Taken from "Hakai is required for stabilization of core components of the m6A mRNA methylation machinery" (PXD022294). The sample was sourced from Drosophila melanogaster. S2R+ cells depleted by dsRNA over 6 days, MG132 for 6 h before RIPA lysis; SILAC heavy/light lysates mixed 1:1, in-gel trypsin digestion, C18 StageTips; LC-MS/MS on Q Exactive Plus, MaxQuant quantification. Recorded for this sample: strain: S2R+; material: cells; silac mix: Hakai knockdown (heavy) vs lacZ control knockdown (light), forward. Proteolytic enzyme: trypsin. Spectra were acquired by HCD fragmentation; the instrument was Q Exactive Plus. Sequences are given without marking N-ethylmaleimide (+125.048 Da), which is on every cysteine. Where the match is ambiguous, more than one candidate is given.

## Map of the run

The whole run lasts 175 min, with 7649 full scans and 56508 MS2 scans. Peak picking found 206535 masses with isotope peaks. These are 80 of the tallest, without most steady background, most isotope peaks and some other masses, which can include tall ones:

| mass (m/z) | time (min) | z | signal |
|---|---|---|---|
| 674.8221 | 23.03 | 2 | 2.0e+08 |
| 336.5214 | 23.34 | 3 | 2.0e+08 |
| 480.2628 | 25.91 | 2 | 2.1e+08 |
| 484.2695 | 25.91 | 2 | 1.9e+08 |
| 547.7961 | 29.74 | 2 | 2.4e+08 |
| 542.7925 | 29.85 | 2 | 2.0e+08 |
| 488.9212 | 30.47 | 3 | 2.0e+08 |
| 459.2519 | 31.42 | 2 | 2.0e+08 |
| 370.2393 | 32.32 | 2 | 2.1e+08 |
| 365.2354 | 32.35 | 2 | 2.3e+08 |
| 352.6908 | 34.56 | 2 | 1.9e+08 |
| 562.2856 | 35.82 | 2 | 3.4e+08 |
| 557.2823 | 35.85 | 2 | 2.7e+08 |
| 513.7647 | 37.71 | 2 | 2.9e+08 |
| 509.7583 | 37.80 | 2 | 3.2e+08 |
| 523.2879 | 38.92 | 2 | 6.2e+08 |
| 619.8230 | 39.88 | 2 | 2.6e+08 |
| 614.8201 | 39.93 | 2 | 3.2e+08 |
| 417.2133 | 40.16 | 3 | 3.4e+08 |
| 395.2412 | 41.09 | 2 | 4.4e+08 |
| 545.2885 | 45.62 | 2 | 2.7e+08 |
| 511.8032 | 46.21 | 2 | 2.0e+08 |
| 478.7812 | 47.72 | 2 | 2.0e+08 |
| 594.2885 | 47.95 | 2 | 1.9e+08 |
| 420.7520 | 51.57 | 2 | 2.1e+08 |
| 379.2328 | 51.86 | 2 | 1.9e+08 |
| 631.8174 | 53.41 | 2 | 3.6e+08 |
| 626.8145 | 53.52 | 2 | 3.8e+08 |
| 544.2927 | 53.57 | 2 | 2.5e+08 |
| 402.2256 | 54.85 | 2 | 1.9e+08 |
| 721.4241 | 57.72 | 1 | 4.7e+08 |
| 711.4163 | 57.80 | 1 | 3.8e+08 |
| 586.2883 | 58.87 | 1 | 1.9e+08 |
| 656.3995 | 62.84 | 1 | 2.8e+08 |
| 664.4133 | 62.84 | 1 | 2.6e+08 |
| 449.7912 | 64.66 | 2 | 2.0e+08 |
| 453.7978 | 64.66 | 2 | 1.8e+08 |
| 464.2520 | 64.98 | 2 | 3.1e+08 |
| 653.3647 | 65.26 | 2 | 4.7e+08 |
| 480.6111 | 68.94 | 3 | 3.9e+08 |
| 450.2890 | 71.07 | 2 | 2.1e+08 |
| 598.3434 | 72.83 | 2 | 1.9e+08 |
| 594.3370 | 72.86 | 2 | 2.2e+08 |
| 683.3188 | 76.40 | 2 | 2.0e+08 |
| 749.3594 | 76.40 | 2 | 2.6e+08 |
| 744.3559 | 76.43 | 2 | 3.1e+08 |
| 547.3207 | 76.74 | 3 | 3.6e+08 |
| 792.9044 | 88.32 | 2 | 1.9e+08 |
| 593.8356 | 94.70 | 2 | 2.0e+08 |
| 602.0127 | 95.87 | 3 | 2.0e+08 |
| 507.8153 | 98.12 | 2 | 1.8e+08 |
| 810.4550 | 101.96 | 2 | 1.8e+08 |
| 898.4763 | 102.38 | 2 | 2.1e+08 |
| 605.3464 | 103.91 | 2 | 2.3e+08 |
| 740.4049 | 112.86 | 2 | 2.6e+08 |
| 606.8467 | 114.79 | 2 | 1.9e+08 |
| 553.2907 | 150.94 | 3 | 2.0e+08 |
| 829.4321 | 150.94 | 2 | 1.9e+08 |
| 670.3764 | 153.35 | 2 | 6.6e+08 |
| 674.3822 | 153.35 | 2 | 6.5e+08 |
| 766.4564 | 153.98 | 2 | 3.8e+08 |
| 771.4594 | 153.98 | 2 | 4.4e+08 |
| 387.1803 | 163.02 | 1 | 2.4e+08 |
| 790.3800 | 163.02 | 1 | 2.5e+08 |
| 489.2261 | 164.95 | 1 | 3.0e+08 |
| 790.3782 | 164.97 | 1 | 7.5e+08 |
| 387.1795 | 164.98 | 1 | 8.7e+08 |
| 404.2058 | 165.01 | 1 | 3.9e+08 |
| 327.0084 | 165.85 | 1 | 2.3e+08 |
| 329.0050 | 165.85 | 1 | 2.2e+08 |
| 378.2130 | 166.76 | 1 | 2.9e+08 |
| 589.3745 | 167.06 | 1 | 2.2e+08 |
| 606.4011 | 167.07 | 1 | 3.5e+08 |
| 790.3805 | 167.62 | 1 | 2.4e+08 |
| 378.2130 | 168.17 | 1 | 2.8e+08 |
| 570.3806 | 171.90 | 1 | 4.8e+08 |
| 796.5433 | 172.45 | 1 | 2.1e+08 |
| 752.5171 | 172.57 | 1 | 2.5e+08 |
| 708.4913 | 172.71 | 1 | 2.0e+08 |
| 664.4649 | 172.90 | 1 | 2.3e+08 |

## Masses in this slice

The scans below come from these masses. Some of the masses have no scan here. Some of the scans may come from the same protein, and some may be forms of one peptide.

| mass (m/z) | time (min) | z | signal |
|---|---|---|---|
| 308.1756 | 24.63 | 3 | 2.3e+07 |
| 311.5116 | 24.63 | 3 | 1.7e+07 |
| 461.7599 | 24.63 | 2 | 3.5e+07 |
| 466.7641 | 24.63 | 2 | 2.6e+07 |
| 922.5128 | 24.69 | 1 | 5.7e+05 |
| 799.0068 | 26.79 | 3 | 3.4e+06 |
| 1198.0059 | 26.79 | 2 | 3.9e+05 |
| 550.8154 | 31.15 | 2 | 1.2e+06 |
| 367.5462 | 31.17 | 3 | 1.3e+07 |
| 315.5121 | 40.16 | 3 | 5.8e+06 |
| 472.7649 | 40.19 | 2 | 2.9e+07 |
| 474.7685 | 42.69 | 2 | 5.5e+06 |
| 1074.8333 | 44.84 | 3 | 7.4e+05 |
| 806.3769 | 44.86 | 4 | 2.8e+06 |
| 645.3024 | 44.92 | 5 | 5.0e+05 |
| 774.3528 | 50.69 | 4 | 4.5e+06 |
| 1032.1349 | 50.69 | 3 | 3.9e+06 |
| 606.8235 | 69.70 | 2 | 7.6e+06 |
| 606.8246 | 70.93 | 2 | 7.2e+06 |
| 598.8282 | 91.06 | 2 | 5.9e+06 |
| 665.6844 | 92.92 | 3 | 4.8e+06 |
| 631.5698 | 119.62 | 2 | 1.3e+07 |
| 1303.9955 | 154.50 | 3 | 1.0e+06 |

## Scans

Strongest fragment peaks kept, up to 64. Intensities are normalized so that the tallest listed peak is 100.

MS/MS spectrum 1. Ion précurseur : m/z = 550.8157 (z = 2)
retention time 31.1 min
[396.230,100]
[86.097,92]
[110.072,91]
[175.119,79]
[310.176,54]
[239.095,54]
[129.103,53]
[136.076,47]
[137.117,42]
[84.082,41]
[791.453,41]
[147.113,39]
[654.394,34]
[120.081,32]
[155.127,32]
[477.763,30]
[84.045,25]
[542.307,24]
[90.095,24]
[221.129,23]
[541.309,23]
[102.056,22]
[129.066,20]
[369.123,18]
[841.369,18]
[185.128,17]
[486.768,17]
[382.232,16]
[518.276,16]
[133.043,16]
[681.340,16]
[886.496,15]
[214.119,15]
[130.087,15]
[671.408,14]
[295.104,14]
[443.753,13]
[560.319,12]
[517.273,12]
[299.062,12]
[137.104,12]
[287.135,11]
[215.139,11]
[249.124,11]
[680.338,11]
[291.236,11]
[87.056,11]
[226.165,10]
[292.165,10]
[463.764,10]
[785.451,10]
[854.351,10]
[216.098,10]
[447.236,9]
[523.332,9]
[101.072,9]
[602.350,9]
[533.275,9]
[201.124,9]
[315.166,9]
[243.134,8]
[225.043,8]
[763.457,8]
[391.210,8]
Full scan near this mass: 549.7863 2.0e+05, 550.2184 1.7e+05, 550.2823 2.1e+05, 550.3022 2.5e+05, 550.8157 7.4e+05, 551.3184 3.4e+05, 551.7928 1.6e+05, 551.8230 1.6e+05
Ions assigned: 147.113 -> y1 +K, 310.176 -> y2 +Y, 447.236 -> y3 +H, 560.319 -> y4 +L, 541.309 -> b5, 654.394 -> b6 +L, 791.453 -> b7 +H, 396.230 -> b7++, 477.763 -> b8++ +Y, 129.103 -> y1-H2O, 130.087 -> y1-NH3, 292.165 -> y2-H2O, 763.457 -> a7, 542.307 -> parent-NH3++, 185.128 -> int AL, 215.139 -> int EL-CO, 243.134 -> int EL, 84.045 -> Imm-E-H2O, 84.082 -> Imm-K-NH3, 86.097 -> Imm-L/I, 102.056 -> Imm-E, 110.072 -> Imm-H, 136.076 -> Imm-Y
Peptide: RALAELHYK (prob. 95%)
Protein: Nuclear autoantigenic sperm protein homolog (Nasp, Q9I7K6)

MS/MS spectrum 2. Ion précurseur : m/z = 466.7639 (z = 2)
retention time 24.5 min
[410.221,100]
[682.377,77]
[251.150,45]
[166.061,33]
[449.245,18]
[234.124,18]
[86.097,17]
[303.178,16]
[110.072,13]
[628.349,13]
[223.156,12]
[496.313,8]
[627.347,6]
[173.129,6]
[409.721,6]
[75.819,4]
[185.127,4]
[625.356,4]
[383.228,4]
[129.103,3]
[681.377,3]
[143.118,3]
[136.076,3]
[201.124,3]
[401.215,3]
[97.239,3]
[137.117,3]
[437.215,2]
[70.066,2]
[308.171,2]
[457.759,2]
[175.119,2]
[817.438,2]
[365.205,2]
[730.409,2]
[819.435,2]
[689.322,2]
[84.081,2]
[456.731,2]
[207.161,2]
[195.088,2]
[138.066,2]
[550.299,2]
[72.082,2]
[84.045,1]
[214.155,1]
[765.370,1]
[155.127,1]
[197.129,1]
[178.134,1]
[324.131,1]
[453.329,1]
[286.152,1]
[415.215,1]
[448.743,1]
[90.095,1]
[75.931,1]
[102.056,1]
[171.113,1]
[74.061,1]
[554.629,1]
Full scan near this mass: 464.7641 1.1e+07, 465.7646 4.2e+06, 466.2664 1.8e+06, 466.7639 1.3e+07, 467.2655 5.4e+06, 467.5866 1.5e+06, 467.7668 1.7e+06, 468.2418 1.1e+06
Ions assigned: 185.127 -> y1 +R(+10), 383.228 -> y3 +PT, 496.313 -> y4 +L, 625.356 -> y5 +E, 682.377 -> y6 +G, 819.435 -> y7 +H, 410.221 -> y7++, 251.150 -> b2 +IH, 308.171 -> b3 +G, 437.215 -> b4 +E, 550.299 -> b5 +L, 401.215 -> y7-H2O++, 223.156 -> a2, 457.759 -> parent-H2O++, 195.088 -> int HG, 324.131 -> int HGE, 70.066 -> Imm-P, 74.061 -> Imm-T, 84.045 -> Imm-E-H2O, 86.097 -> Imm-L/I, 102.056 -> Imm-E, 110.072 -> Imm-H
Peptide: IHGELPTR(+10) (prob. 99%)
Protein: Nuclear autoantigenic sperm protein homolog (Nasp, Q9I7K6)

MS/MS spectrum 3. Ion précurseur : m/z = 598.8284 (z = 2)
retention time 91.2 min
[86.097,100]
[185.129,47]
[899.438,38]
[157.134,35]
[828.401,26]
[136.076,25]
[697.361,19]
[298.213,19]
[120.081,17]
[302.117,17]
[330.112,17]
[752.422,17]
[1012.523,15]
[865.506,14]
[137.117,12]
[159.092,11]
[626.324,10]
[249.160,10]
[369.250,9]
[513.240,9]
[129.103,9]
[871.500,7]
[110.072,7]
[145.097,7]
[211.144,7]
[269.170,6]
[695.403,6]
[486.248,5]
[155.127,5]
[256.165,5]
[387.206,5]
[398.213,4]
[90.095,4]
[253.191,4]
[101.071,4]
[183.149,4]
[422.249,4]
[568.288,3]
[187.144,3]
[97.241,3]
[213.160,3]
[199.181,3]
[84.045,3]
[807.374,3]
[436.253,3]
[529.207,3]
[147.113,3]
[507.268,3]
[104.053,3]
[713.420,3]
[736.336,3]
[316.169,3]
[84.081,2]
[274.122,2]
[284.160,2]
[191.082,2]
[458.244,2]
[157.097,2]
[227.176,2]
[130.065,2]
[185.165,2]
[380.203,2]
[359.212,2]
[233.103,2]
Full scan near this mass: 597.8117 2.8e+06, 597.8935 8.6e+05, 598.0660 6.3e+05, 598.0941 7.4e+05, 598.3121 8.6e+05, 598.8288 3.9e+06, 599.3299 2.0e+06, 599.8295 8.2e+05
Ions assigned: 155.127 -> y1 +K(+8), 269.170 -> y2 +N, 398.213 -> y3 +E, 513.240 -> y4 +D, 626.324 -> y5 +L, 697.361 -> y6 +A, 828.401 -> y7 +M, 899.438 -> y8 +A, 1012.523 -> y9 +I, 185.129 -> b2 +AL, 298.213 -> b3 +I, 369.250 -> b4 +A, 137.117 -> y1-H2O, 380.203 -> y3-H2O, 157.134 -> a2, 199.181 -> int LI-CO, 227.176 -> int LI, 274.122 -> int AMA, 316.169 -> int IAM, 387.206 -> int IAMA, 84.045 -> Imm-E-H2O, 86.097 -> Imm-L/I, 104.053 -> Imm-M
Peptide: ALIAMALDENK(+8) (prob. 99%)
Protein: Nuclear autoantigenic sperm protein homolog (Nasp, Q9I7K6)

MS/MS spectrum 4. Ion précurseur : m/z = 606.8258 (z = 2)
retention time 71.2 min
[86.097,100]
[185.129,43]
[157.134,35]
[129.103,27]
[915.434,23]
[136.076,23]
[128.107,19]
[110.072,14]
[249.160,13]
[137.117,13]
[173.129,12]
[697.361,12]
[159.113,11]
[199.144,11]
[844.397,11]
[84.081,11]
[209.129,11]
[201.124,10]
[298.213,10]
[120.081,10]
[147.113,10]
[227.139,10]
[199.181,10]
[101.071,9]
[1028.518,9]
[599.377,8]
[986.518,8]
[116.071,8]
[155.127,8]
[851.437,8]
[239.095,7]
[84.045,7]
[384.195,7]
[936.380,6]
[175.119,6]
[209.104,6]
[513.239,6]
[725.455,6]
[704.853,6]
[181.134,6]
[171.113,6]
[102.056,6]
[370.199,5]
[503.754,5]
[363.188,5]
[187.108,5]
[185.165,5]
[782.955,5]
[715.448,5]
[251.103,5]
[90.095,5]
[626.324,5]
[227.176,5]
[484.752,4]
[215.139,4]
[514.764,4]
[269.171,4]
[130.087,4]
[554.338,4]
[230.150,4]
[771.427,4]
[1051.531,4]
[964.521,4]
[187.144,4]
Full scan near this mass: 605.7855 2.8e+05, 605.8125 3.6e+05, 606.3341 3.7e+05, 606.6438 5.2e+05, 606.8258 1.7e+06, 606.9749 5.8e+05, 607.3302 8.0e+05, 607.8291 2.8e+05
Against scan 3, this peptide measures about 15.99 Da heavier. Shared peaks include that scan's b2, b3, y1, y2, y4, y5 and y6. Shifted by that mass: that scan's y7 to 844.397, y8 to 915.434, y9 to 1028.518.
Ions assigned: 155.127 -> y1 +K(+8), 269.171 -> y2 +N, 513.239 -> y4 +DE, 626.324 -> y5 +L, 697.361 -> y6 +A, 844.397 -> y7 +M(ox), 915.434 -> y8 +A, 1028.518 -> y9 +I, 514.764 -> y9++, 185.129 -> b2 +AL, 298.213 -> b3 +I, 137.117 -> y1-H2O, 851.437 -> y8-CH4SO, 964.521 -> y9-CH4SO, 157.134 -> a2, 84.045 -> Imm-E-H2O, 86.097 -> Imm-L/I, 102.056 -> Imm-E
Peptide: ALIAM(ox)ALDENK(+8) (prob. 99%)
Protein: Nuclear autoantigenic sperm protein homolog (Nasp, Q9I7K6)

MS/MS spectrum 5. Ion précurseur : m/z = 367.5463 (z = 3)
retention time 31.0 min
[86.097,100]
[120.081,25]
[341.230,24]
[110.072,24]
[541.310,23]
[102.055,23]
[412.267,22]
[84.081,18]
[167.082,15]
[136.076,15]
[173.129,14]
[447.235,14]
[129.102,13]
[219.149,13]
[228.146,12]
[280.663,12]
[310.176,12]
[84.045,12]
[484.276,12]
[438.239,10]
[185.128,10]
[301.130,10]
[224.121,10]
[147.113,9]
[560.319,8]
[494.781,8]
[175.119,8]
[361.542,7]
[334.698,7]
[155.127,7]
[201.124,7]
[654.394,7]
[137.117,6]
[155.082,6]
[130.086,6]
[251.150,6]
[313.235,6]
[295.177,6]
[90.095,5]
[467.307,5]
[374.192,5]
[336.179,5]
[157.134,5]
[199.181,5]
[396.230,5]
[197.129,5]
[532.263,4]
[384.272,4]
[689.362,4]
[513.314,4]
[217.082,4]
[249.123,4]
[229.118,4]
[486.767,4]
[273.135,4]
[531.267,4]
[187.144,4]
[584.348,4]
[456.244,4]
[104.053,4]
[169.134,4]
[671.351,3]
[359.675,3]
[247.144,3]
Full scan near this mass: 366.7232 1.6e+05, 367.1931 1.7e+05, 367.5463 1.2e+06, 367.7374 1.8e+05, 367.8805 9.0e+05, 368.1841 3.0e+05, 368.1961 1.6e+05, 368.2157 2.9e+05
The same neutral mass as scan 1, at another charge and at about the same time. Shared peaks include that scan's b5, b6, b7++, y1, y2, y3 and y4.
Ions assigned: 147.113 -> y1 +K, 310.176 -> y2 +Y, 447.235 -> y3 +H, 224.121 -> y3++, 560.319 -> y4 +L, 280.663 -> y4++, 689.362 -> y5 +E, 228.146 -> b2 +RA, 341.230 -> b3 +L, 412.267 -> b4 +A, 541.310 -> b5 +E, 654.394 -> b6 +L, 396.230 -> b7++ +H, 129.102 -> y1-H2O, 130.086 -> y1-NH3, 671.351 -> y5-H2O, 336.179 -> y5-H2O++, 313.235 -> a3, 384.272 -> a4, 513.314 -> a5, 361.542 -> parent-H2O+++, 157.134 -> int AL-CO, 185.128 -> int AL, 251.150 -> int LH, 273.135 -> int HY-CO, 301.130 -> int HY, 84.045 -> Imm-E-H2O, 84.081 -> Imm-K-NH3, 86.097 -> Imm-L/I, 102.055 -> Imm-E, 110.072 -> Imm-H, 136.076 -> Imm-Y
Peptide: RALAELHYK (prob. 99%)
Protein: Nuclear autoantigenic sperm protein homolog (Nasp, Q9I7K6)

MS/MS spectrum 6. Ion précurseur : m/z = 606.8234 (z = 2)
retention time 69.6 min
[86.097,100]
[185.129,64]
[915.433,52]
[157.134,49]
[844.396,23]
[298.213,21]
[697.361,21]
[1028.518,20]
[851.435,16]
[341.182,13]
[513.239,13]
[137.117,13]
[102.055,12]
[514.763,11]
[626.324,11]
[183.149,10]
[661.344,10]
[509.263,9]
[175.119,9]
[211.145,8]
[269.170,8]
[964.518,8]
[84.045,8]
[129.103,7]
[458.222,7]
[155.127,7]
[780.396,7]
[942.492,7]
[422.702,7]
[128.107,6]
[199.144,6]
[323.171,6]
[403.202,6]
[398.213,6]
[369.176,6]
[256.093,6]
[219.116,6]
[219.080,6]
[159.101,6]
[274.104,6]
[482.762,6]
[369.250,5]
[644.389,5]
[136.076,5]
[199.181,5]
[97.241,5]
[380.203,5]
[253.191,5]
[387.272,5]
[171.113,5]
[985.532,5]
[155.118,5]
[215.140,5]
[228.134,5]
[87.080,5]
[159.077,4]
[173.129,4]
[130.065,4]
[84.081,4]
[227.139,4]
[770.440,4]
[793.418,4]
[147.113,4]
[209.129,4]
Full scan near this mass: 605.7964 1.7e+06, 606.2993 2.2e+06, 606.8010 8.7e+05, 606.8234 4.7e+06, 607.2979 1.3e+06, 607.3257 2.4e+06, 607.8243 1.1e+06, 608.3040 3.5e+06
The same precursor as scan 4, but 2 min earlier. Shared peaks include that scan's y2, y4, y5, y6, y7, y8, y9 and y9++.
Ions assigned: 155.127 -> y1 +K(+8), 269.170 -> y2 +N, 398.213 -> y3 +E, 513.239 -> y4 +D, 626.324 -> y5 +L, 697.361 -> y6 +A, 844.396 -> y7 +M(ox), 422.702 -> y7++, 915.433 -> y8 +A, 458.222 -> y8++, 1028.518 -> y9 +I, 514.763 -> y9++, 185.129 -> b2 +AL, 298.213 -> b3 +I, 369.250 -> b4 +A, 137.117 -> y1-H2O, 380.203 -> y3-H2O, 780.396 -> y7-CH4SO, 851.435 -> y8-CH4SO, 964.518 -> y9-CH4SO, 482.762 -> y9-CH4SO++, 157.134 -> a2, 219.080 -> int AM(ox), 403.202 -> int IAM(ox)A, 84.045 -> Imm-E-H2O, 86.097 -> Imm-L/I, 102.055 -> Imm-E
Peptide: ALIAM(ox)ALDENK(+8) (prob. 99%)
Protein: Nuclear autoantigenic sperm protein homolog (Nasp, Q9I7K6)

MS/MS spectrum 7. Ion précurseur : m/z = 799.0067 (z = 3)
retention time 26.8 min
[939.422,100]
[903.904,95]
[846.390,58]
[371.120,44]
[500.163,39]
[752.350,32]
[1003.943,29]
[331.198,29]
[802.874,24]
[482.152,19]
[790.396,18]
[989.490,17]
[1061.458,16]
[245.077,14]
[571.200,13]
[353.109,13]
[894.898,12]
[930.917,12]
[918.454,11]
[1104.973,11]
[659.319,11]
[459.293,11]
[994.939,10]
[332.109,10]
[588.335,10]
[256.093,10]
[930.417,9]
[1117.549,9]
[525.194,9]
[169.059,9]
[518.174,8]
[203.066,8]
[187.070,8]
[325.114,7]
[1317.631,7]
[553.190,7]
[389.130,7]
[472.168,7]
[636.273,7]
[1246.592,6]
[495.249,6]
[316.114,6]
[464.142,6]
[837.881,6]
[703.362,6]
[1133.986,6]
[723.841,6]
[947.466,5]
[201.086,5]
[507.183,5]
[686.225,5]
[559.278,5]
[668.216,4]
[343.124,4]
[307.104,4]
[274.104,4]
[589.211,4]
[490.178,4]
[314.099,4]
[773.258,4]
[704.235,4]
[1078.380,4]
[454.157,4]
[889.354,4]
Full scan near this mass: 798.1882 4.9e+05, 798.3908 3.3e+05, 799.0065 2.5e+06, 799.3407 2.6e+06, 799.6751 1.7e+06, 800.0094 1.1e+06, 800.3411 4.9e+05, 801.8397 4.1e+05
Ions assigned: 331.198 -> y3 +PSK, 459.293 -> y4 +K, 588.335 -> y5 +E, 703.362 -> y6 +D, 790.396 -> y7 +S, 918.454 -> y8 +Q, 989.490 -> y9 +A, 495.249 -> y9++, 1117.549 -> y10 +Q, 559.278 -> y10++, 1246.592 -> y11 +E, 1317.631 -> y12 +A, 659.319 -> y12++, 723.841 -> y13++ +E, 752.350 -> y14++ +G, 802.874 -> y15++ +T, 846.390 -> y16++ +S, 903.904 -> y17++ +D, 939.422 -> y18++ +A, 1003.943 -> y19++ +E, 1061.458 -> y20++ +D, 1104.973 -> y21++ +S, 187.070 -> b2 +EG, 274.104 -> b3 +S, 389.130 -> b4 +D, 518.174 -> b5 +E, 589.211 -> b6 +A, 704.235 -> b7 +D, 1078.380 -> b11, 837.881 -> y16-NH3++, 894.898 -> y17-H2O++, 930.417 -> y18-H2O++, 930.917 -> y18-NH3++, 994.939 -> y19-H2O++, 169.059 -> b2-H2O, 256.093 -> b3-H2O, 371.120 -> b4-H2O, 500.163 -> b5-H2O, 571.200 -> b6-H2O, 686.225 -> b7-H2O, 773.258 -> b8-H2O, 490.178 -> a5, 201.086 -> int EA, 203.066 -> int SD, 245.077 -> int DE, 314.099 -> int SDE-H2O, 316.114 -> int DEA, 332.109 -> int SDE
Peptide: EGSDEADSTGEAEQAQSDEKPSK (prob. 99%)
Protein: Nuclear autoantigenic sperm protein homolog (Nasp, Q9I7K6)

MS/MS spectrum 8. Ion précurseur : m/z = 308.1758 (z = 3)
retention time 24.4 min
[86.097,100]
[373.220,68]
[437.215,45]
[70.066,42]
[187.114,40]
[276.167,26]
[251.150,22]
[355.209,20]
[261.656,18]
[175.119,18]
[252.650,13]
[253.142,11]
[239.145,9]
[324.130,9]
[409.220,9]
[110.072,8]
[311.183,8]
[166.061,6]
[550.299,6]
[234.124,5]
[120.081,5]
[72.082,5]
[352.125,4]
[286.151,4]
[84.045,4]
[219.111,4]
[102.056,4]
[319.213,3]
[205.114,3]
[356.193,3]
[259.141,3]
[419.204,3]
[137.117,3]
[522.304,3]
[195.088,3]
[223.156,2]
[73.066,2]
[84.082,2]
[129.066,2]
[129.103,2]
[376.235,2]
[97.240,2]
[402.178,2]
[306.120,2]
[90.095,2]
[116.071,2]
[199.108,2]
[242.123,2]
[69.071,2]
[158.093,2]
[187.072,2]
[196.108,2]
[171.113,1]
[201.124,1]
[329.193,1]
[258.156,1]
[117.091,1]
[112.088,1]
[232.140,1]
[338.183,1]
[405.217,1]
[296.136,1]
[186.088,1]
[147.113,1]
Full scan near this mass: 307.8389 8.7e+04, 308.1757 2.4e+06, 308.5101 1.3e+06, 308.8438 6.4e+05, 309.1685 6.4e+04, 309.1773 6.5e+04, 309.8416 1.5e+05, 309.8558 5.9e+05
Compared with scan 2, the neutral mass is about 10.01 Da lighter. Shared peaks include scan 2's b2, b4 and b5. Moved by the same mass, divided by the ion's charge: scan 2's y1 to 175.119, y3 to 373.220, y7++ to 405.217.
Ions assigned: 175.119 -> y1 +R, 276.167 -> y2 +T, 373.220 -> y3 +P, 187.114 -> y3++, 405.217 -> y7++, 251.150 -> b2 +IH, 437.215 -> b4 +GE, 219.111 -> b4++, 550.299 -> b5 +L, 158.093 -> y1-NH3, 258.156 -> y2-H2O, 259.141 -> y2-NH3, 355.209 -> y3-H2O, 356.193 -> y3-NH3, 419.204 -> b4-H2O, 223.156 -> a2, 409.220 -> a4, 522.304 -> a5, 171.113 -> int PT-CO, 187.072 -> int GE, 195.088 -> int HG, 199.108 -> int PT, 306.120 -> int HGE-H2O, 324.130 -> int HGE, 70.066 -> Imm-P, 84.045 -> Imm-E-H2O, 86.097 -> Imm-L/I, 102.056 -> Imm-E, 110.072 -> Imm-H, 112.088 -> Imm-R-NH3
Peptide: IHGELPTR (prob. 99%)
Protein: Nuclear autoantigenic sperm protein homolog (Nasp, Q9I7K6)

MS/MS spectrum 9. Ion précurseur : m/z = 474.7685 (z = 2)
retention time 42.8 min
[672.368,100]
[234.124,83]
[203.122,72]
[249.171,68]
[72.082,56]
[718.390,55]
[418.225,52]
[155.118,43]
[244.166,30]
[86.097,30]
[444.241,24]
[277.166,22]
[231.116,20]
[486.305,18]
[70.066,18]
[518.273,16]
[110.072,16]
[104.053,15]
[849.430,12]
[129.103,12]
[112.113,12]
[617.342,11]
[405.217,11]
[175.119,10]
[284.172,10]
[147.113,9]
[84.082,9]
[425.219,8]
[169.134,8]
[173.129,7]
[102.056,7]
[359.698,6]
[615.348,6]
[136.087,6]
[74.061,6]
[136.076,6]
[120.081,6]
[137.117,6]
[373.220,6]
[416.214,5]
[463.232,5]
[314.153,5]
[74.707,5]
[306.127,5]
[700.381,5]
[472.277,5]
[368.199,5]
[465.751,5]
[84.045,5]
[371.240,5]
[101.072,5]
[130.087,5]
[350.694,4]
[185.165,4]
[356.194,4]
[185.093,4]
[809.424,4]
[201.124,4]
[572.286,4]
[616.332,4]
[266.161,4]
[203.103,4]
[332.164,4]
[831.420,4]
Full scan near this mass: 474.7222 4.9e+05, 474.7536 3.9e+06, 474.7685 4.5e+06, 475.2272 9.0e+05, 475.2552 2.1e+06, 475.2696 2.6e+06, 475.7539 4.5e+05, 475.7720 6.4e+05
Compared with scan 8, the neutral mass is about 26.02 Da heavier. The peaks in common include scan 8's y1, y3 and y7++. Shifted by that mass: scan 8's b2 to 277.166, b4 to 463.232.
Ions assigned: 175.119 -> y1 +R, 373.220 -> y3 +PT, 486.305 -> y4 +L, 615.348 -> y5 +E, 672.368 -> y6 +G, 809.424 -> y7 +H, 405.217 -> y7++, 277.166 -> b2 +(+26)-IH, 463.232 -> b4 +GE, 356.194 -> y3-NH3, 112.113 -> a1, 249.171 -> a2, 70.066 -> Imm-P, 74.061 -> Imm-T, 84.045 -> Imm-E-H2O, 86.097 -> Imm-L/I, 102.056 -> Imm-E, 110.072 -> Imm-H
Peptide: (+26)-IHGELPTR (prob. 80%)
Protein: Nuclear autoantigenic sperm protein homolog (Nasp, Q9I7K6), if the peptide is right

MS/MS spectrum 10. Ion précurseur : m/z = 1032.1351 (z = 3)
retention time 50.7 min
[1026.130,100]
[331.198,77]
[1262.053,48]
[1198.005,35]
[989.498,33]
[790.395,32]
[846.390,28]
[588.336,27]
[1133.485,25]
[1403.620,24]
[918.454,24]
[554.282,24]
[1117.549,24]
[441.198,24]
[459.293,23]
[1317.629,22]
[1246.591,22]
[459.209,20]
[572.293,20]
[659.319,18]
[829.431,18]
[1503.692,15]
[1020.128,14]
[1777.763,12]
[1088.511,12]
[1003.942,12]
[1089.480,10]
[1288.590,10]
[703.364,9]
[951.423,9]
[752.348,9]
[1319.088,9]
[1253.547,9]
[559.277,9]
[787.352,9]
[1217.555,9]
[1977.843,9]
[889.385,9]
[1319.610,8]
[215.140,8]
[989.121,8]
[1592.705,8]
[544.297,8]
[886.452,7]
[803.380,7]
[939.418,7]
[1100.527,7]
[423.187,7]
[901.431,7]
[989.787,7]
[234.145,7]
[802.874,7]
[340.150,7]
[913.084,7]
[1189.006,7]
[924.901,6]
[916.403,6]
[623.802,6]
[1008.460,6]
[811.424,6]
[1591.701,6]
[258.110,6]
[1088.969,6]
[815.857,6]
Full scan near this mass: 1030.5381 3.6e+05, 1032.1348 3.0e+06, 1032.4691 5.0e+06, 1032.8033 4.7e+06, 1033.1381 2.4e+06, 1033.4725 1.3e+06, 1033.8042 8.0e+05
Compared with scan 7, the neutral mass is about 699.39 Da heavier. The peaks in common include that scan's y11, y12, y12++, y14++, y15++, y16++, y18++ and y19++. Shifted by that mass: scan 7's b2 to 886.452 (b8 here), b4 to 1088.511 (b10 here), b5 to 1217.555 (b11 here), b6 to 1288.590 (b12 here), b7 to 1403.620 (b13 here).
Ions assigned: 234.145 -> y2 +SK, 331.198 -> y3 +P, 459.293 -> y4 +K, 588.336 -> y5 +E, 703.364 -> y6 +D, 790.395 -> y7 +S, 918.454 -> y8 +Q, 989.498 -> y9 +A, 1117.549 -> y10 +Q, 559.277 -> y10++, 1246.591 -> y11 +E, 623.802 -> y11++, 1317.629 -> y12 +A, 659.319 -> y12++, 1503.692 -> y14 +GE, 752.348 -> y14++, 802.874 -> y15++ +T, 846.390 -> y16++ +S, 939.418 -> y18++ +AD, 1003.942 -> y19++ +E, 1133.485 -> y22++ +GSD, 1198.005 -> y23++ +E, 1262.053 -> y24++ +K, 913.084 -> y26+++ +TI, 951.423 -> y27+++ +D, 989.121 -> y28+++ +L, 459.209 -> b4, 572.293 -> b5 +I, 829.431 -> b7 +KE, 886.452 -> b8 +G, 1088.511 -> b10 +SD, 1217.555 -> b11 +E, 1288.590 -> b12 +A, 1403.620 -> b13 +D, 1591.701 -> b15 +ST, 1777.763 -> b17 +GE, 889.385 -> b17++, 924.901 -> b18++ +A, 1977.843 -> b19 +E, 1088.969 -> b21++ +QA, 901.431 -> y8-NH3, 1100.527 -> y10-NH3, 1189.006 -> y23-H2O++, 1253.547 -> y24-NH3++, 340.150 -> b3-H2O, 441.198 -> b4-H2O, 554.282 -> b5-H2O, 811.424 -> b7-H2O, 787.352 -> b15-H2O++, 815.857 -> b16-H2O++, 215.140 -> a2, 544.297 -> a5, 1026.130 -> parent-H2O+++, 258.110 -> int EQ, 803.380 -> y15++ iso1, 1089.480 -> b21++ iso1, 1592.705 -> b15 iso1
Peptide: ELDTIKEGSDEADSTGEAEQAQSDEKPSK (prob. 99%)
Protein: Nuclear autoantigenic sperm protein homolog (Nasp, Q9I7K6)

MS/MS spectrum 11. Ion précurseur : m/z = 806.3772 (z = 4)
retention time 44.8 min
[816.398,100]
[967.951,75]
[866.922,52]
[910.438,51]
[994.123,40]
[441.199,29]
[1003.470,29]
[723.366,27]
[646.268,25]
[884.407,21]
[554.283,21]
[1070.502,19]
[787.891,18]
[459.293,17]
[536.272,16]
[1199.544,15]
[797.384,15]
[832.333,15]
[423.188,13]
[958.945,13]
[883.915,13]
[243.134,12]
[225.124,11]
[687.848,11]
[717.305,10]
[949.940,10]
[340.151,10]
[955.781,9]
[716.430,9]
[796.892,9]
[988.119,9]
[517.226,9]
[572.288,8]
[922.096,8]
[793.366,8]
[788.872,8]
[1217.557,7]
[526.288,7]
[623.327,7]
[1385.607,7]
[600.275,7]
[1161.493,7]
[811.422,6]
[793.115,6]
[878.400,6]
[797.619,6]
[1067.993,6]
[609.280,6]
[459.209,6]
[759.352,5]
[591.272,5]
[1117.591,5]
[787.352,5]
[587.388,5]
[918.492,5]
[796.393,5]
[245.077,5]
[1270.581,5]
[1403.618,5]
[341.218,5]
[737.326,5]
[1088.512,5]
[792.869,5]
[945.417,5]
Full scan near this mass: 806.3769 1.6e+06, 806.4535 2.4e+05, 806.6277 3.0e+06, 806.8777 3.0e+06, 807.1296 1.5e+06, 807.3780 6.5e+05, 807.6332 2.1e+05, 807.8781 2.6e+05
Against scan 10, this peptide measures about 128.10 Da heavier. Shared peaks include scan 10's b4, b5, b10, b11 and b13. Shifted by that mass: scan 10's y3 to 459.293 (y4 here), y4 to 587.388 (y5 here), y5 to 716.430 (y6 here), y7 to 918.492 (y8 here), y9 to 1117.591 (y10 here).
Ions assigned: 459.293 -> y4, 587.388 -> y5 +K, 716.430 -> y6 +E, 918.492 -> y8 +SD, 1117.591 -> y10 +AQ, 623.327 -> y11++ +Q, 687.848 -> y12++ +E, 723.366 -> y13++ +A, 787.891 -> y14++ +E, 816.398 -> y15++ +G, 866.922 -> y16++ +T, 910.438 -> y17++ +S, 967.951 -> y18++ +D, 1003.470 -> y19++ +A, 1067.993 -> y20++ +E, 884.407 -> y25+++, 922.096 -> y26+++ +I, 955.781 -> y27+++ +T, 994.123 -> y28+++ +D, 243.134 -> b2 +EL, 459.209 -> b4 +DT, 572.288 -> b5 +I, 1088.512 -> b10, 1217.557 -> b11 +E, 609.280 -> b11++, 1403.618 -> b13 +AD, 958.945 -> y18-H2O++, 225.124 -> b2-H2O, 340.151 -> b3-H2O, 441.199 -> b4-H2O, 554.283 -> b5-H2O, 811.422 -> b7-H2O, 1070.502 -> b10-H2O, 1199.544 -> b11-H2O, 600.275 -> b11-H2O++, 1270.581 -> b12-H2O, 1385.607 -> b13-H2O, 787.352 -> b15-H2O++, 245.077 -> int DE
Peptide: ELDTIKEGSDEADSTGEAEQAQSDEKPSKK (prob. 99%)
Protein: Nuclear autoantigenic sperm protein homolog (Nasp, Q9I7K6)

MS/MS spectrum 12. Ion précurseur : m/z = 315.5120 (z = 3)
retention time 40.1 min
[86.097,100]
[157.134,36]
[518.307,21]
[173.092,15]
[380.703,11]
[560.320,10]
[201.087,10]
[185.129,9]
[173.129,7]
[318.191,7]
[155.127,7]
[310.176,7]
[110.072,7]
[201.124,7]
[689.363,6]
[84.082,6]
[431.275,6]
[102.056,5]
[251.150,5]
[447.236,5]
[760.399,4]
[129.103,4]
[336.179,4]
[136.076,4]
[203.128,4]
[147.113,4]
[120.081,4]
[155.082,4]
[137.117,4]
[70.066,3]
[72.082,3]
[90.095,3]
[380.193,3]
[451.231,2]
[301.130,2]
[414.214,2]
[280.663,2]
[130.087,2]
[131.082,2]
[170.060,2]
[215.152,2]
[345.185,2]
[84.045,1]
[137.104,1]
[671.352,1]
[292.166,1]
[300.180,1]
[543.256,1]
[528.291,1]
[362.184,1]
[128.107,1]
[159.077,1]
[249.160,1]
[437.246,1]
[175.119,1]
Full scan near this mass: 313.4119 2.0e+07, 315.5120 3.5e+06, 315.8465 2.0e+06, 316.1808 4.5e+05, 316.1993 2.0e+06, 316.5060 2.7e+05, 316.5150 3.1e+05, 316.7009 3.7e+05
Against scan 1, this peptide measures about 156.10 Da lighter. Recurring here: that scan's y1, y2, y3 and y4.
Ions assigned: 147.113 -> y1 +K, 310.176 -> y2 +Y, 447.236 -> y3 +H, 560.320 -> y4 +L, 280.663 -> y4++, 689.363 -> y5 +E, 345.185 -> y5++, 760.399 -> y6 +A, 380.703 -> y6++, 437.246 -> y7++ +L, 185.129 -> b2 +AL, 129.103 -> y1-H2O, 130.087 -> y1-NH3, 292.166 -> y2-H2O, 671.352 -> y5-H2O, 336.179 -> y5-H2O++, 157.134 -> a2, 173.092 -> int AE-CO, 201.087 -> int AE, 251.150 -> int LH, 301.130 -> int HY, 362.184 -> int ELH-H2O, 380.193 -> int ELH, 414.214 -> int LHY, 451.231 -> int AELH, 543.256 -> int ELHY, 84.045 -> Imm-E-H2O, 84.082 -> Imm-K-NH3, 86.097 -> Imm-L/I, 102.056 -> Imm-E, 110.072 -> Imm-H, 136.076 -> Imm-Y
Peptide: ALAELHYK (prob. 99%)
Protein: Nuclear autoantigenic sperm protein homolog (Nasp, Q9I7K6)

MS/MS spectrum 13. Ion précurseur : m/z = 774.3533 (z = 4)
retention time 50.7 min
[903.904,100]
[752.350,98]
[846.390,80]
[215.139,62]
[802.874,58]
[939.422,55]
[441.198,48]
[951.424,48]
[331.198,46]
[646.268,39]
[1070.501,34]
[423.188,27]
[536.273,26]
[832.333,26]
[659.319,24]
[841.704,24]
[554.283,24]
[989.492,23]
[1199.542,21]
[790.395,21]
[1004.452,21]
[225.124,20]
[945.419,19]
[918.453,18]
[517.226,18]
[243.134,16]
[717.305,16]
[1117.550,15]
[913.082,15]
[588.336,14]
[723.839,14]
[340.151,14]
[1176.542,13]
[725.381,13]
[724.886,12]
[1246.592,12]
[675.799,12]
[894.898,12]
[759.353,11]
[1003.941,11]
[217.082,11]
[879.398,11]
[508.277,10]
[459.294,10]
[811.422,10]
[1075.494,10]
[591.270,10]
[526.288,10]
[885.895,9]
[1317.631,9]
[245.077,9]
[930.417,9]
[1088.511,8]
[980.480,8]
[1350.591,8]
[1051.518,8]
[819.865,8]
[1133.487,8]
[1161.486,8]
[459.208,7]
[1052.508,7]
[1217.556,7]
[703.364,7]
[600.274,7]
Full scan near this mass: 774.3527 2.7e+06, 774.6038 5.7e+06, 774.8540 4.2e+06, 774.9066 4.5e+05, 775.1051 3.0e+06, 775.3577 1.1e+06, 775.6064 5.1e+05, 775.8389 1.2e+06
The same neutral mass as scan 10, in a different charge state and at about the same time. Recurring here: scan 10's y14++, y15++, y16++, y18++, y19++, y22++, y26+++ and y27+++.
Ions assigned: 331.198 -> y3 +PSK, 459.294 -> y4 +K, 588.336 -> y5 +E, 703.364 -> y6 +D, 790.395 -> y7 +S, 918.453 -> y8 +Q, 989.492 -> y9 +A, 1117.550 -> y10 +Q, 1246.592 -> y11 +E, 1317.631 -> y12 +A, 659.319 -> y12++, 723.839 -> y13++ +E, 752.350 -> y14++ +G, 802.874 -> y15++ +T, 846.390 -> y16++ +S, 903.904 -> y17++ +D, 939.422 -> y18++ +A, 1003.941 -> y19++ +E, 1133.487 -> y22++ +GSD, 841.704 -> y24+++ +KE, 879.398 -> y25+++ +I, 913.082 -> y26+++ +T, 951.424 -> y27+++ +D, 243.134 -> b2 +EL, 459.208 -> b4 +DT, 1088.511 -> b10, 1217.556 -> b11 +E, 894.898 -> y17-H2O++, 930.417 -> y18-H2O++, 225.124 -> b2-H2O, 340.151 -> b3-H2O, 441.198 -> b4-H2O, 554.283 -> b5-H2O, 811.422 -> b7-H2O, 1070.501 -> b10-H2O, 1199.542 -> b11-H2O, 600.274 -> b11-H2O++, 215.139 -> a2, 217.082 -> int DT, 245.077 -> int DE, 1004.452 -> y19++ iso1
Peptide: ELDTIKEGSDEADSTGEAEQAQSDEKPSK (prob. 99%)
Protein: Nuclear autoantigenic sperm protein homolog (Nasp, Q9I7K6)

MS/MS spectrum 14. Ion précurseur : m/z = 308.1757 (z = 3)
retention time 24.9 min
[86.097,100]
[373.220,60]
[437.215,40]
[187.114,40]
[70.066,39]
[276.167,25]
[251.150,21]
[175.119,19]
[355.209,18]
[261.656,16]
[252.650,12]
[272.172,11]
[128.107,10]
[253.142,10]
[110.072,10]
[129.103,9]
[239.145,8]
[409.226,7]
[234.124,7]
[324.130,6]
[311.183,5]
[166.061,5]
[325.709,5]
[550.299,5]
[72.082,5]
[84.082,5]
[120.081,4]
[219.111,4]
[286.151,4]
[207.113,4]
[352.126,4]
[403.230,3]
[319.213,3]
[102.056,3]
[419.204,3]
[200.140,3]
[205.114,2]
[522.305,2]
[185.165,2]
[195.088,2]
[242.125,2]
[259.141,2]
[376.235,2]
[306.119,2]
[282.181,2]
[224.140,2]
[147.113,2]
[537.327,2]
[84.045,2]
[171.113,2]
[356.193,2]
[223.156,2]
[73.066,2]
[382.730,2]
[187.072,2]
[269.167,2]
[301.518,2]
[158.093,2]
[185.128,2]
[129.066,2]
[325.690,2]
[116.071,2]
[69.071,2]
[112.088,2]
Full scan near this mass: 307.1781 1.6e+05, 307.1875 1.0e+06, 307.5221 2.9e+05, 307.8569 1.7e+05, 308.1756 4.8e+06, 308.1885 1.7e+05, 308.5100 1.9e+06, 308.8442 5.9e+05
Same precursor as scan 8 and at about the same time. Shared peaks include that scan's b2, b4, b4++, b5, y1, y2, y3 and y3++.
Ions assigned: 175.119 -> y1 +R, 276.167 -> y2 +T, 373.220 -> y3 +P, 187.114 -> y3++, 251.150 -> b2 +IH, 437.215 -> b4 +GE, 219.111 -> b4++, 550.299 -> b5 +L, 158.093 -> y1-NH3, 259.141 -> y2-NH3, 355.209 -> y3-H2O, 356.193 -> y3-NH3, 419.204 -> b4-H2O, 223.156 -> a2, 522.305 -> a5, 187.072 -> int GE, 195.088 -> int HG, 306.119 -> int HGE-H2O, 324.130 -> int HGE, 70.066 -> Imm-P, 84.045 -> Imm-E-H2O, 86.097 -> Imm-L/I, 102.056 -> Imm-E, 110.072 -> Imm-H, 112.088 -> Imm-R-NH3
Peptide: IHGELPTR (prob. 99%)
Protein: Nuclear autoantigenic sperm protein homolog (Nasp, Q9I7K6)

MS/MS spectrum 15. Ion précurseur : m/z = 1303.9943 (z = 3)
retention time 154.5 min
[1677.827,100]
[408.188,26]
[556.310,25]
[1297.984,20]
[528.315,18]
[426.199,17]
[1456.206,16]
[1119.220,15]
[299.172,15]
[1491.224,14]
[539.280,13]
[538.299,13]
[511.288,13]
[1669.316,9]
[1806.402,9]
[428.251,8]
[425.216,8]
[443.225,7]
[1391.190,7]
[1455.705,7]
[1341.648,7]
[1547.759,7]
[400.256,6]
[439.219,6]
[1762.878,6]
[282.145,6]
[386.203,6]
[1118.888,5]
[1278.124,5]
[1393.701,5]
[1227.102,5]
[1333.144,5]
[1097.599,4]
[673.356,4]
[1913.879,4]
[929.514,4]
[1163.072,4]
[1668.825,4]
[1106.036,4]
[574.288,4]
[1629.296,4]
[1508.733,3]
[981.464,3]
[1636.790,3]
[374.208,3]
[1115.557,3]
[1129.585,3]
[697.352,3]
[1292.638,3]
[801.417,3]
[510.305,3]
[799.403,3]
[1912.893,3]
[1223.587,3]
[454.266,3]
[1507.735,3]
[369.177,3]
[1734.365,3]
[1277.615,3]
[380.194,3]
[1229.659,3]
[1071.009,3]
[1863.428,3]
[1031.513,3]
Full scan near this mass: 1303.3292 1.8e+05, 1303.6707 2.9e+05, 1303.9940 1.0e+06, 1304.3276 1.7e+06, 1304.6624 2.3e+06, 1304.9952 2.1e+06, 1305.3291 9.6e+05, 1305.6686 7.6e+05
Ions assigned: 439.219 -> y3 +YEK, 981.464 -> y8, 1223.587 -> y10 +LE, 1393.701 -> y12 +GI, 697.352 -> y12++, 1507.735 -> y13 +N, 1636.790 -> y14 +E, 1912.893 -> y16 +EF, 1106.036 -> y19++ +ANI, 1227.102 -> y21++ +EL, 1277.615 -> y22++ +T, 1341.648 -> y23++ +Q, 1391.190 -> y24++ +V, 1455.705 -> y25++ +E, 1491.224 -> y26++ +A, 1547.759 -> y27++ +L, 1629.296 -> y28++ +Y, 1677.827 -> y29++ +P, 1734.365 -> y30++ +L, 1762.878 -> y31++ +G, 1806.402 -> y32++ +S, 299.172 -> b3 +QGL, 386.203 -> b4 +S, 443.225 -> b5 +G, 556.310 -> b6 +L, 929.514 -> b9 +PYL, 1129.585 -> b11 +AE, 1333.144 -> y23-NH3++, 1668.825 -> y29-H2O++, 1669.316 -> y29-NH3++, 282.145 -> b3-NH3, 369.177 -> b4-NH3, 425.216 -> b5-H2O, 426.199 -> b5-NH3, 538.299 -> b6-H2O, 539.280 -> b6-NH3, 799.403 -> b8-NH3, 528.315 -> a6, 1297.984 -> parent-H2O+++, 374.208 -> int LPY, 574.288 -> int PYLAE, 673.356 -> int PYLAEV, 1278.124 -> y22++ iso1, 1456.206 -> y25++ iso1, 1508.733 -> y13 iso1
Peptide: QGLSGLPYLAEVQTELANIEFENGILEAAREDYEK (prob. 99%)
Protein: Nuclear autoantigenic sperm protein homolog (Nasp, Q9I7K6)

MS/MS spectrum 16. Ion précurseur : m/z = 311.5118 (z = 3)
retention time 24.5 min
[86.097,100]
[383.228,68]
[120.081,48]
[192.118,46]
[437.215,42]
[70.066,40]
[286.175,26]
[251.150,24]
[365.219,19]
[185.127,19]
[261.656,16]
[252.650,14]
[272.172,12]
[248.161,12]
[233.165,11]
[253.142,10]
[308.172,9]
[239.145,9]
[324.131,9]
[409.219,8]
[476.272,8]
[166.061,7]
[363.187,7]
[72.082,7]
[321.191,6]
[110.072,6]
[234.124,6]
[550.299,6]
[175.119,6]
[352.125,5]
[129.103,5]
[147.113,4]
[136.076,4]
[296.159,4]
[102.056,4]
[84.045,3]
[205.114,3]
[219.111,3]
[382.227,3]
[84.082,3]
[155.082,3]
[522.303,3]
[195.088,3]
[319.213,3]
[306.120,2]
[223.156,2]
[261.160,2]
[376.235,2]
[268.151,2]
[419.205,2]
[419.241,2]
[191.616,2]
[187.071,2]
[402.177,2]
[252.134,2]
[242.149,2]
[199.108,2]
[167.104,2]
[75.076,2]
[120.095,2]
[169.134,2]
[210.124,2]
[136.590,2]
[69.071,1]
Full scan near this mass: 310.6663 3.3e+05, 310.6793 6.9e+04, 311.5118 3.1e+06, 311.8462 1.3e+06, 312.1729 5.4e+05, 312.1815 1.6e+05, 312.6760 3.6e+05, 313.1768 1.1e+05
Same neutral mass as scan 2, at another charge and at about the same time. Recurring here: scan 2's b2, b3, b4, b5, y1 and y3.
Ions assigned: 185.127 -> y1 +R(+10), 286.175 -> y2 +T, 383.228 -> y3 +P, 192.118 -> y3++, 251.150 -> b2 +IH, 308.172 -> b3 +G, 437.215 -> b4 +E, 219.111 -> b4++, 550.299 -> b5 +L, 365.219 -> y3-H2O, 419.205 -> b4-H2O, 223.156 -> a2, 409.219 -> a4, 522.303 -> a5, 187.071 -> int GE, 195.088 -> int HG, 199.108 -> int PT, 306.120 -> int HGE-H2O, 324.131 -> int HGE, 70.066 -> Imm-P, 84.045 -> Imm-E-H2O, 86.097 -> Imm-L/I, 102.056 -> Imm-E, 110.072 -> Imm-H
Peptide: IHGELPTR(+10) (prob. 99%)
Protein: Nuclear autoantigenic sperm protein homolog (Nasp, Q9I7K6)

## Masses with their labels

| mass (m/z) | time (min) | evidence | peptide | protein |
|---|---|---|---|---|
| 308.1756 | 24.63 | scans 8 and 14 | IHGELPTR | Nasp |
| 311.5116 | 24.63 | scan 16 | IHGELPTR(+10) | Nasp |
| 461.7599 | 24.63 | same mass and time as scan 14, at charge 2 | IHGELPTR | Nasp |
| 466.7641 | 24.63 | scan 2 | IHGELPTR(+10) | Nasp |
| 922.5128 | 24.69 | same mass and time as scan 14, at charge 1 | IHGELPTR | Nasp |
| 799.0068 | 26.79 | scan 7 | EGSDEADSTGEAEQAQSDEKPSK | Nasp |
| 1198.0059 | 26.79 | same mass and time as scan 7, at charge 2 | EGSDEADSTGEAEQAQSDEKPSK | Nasp |
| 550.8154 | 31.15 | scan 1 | RALAELHYK | Nasp |
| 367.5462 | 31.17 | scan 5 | RALAELHYK | Nasp |
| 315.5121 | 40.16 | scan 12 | ALAELHYK | Nasp |
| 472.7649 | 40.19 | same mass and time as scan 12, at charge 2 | ALAELHYK | Nasp |
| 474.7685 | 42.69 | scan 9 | (+26)-IHGELPTR (uncertain) | Nasp, if the peptide is right |
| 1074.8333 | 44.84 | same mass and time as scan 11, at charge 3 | ELDTIKEGSDEADSTGEAEQAQSDEKPSKK | Nasp |
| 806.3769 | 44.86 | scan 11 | ELDTIKEGSDEADSTGEAEQAQSDEKPSKK | Nasp |
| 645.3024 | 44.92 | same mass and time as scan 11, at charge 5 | ELDTIKEGSDEADSTGEAEQAQSDEKPSKK | Nasp |
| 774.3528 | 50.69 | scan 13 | ELDTIKEGSDEADSTGEAEQAQSDEKPSK | Nasp |
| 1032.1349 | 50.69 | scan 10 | ELDTIKEGSDEADSTGEAEQAQSDEKPSK | Nasp |
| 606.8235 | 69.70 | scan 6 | ALIAM(ox)ALDENK(+8) | Nasp |
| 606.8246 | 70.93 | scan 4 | ALIAM(ox)ALDENK(+8) | Nasp |
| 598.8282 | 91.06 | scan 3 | ALIAMALDENK(+8) | Nasp |
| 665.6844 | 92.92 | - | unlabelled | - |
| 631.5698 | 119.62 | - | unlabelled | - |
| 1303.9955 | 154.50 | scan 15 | QGLSGLPYLAEVQTELANIEFENGILEAAREDYEK | Nasp |

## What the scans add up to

- Scans 1, 2, 3, 4, 5, 6, 7, 8, 10, 11, 12, 13, 14, 15 and 16: 8 peptides of Nuclear autoantigenic sperm protein homolog (Nasp, Q9I7K6). These scans cover residues 110-120, 171-200, 275-309, 313-320 and 323-331 of its 492 residues. Scan 9 may belong here too.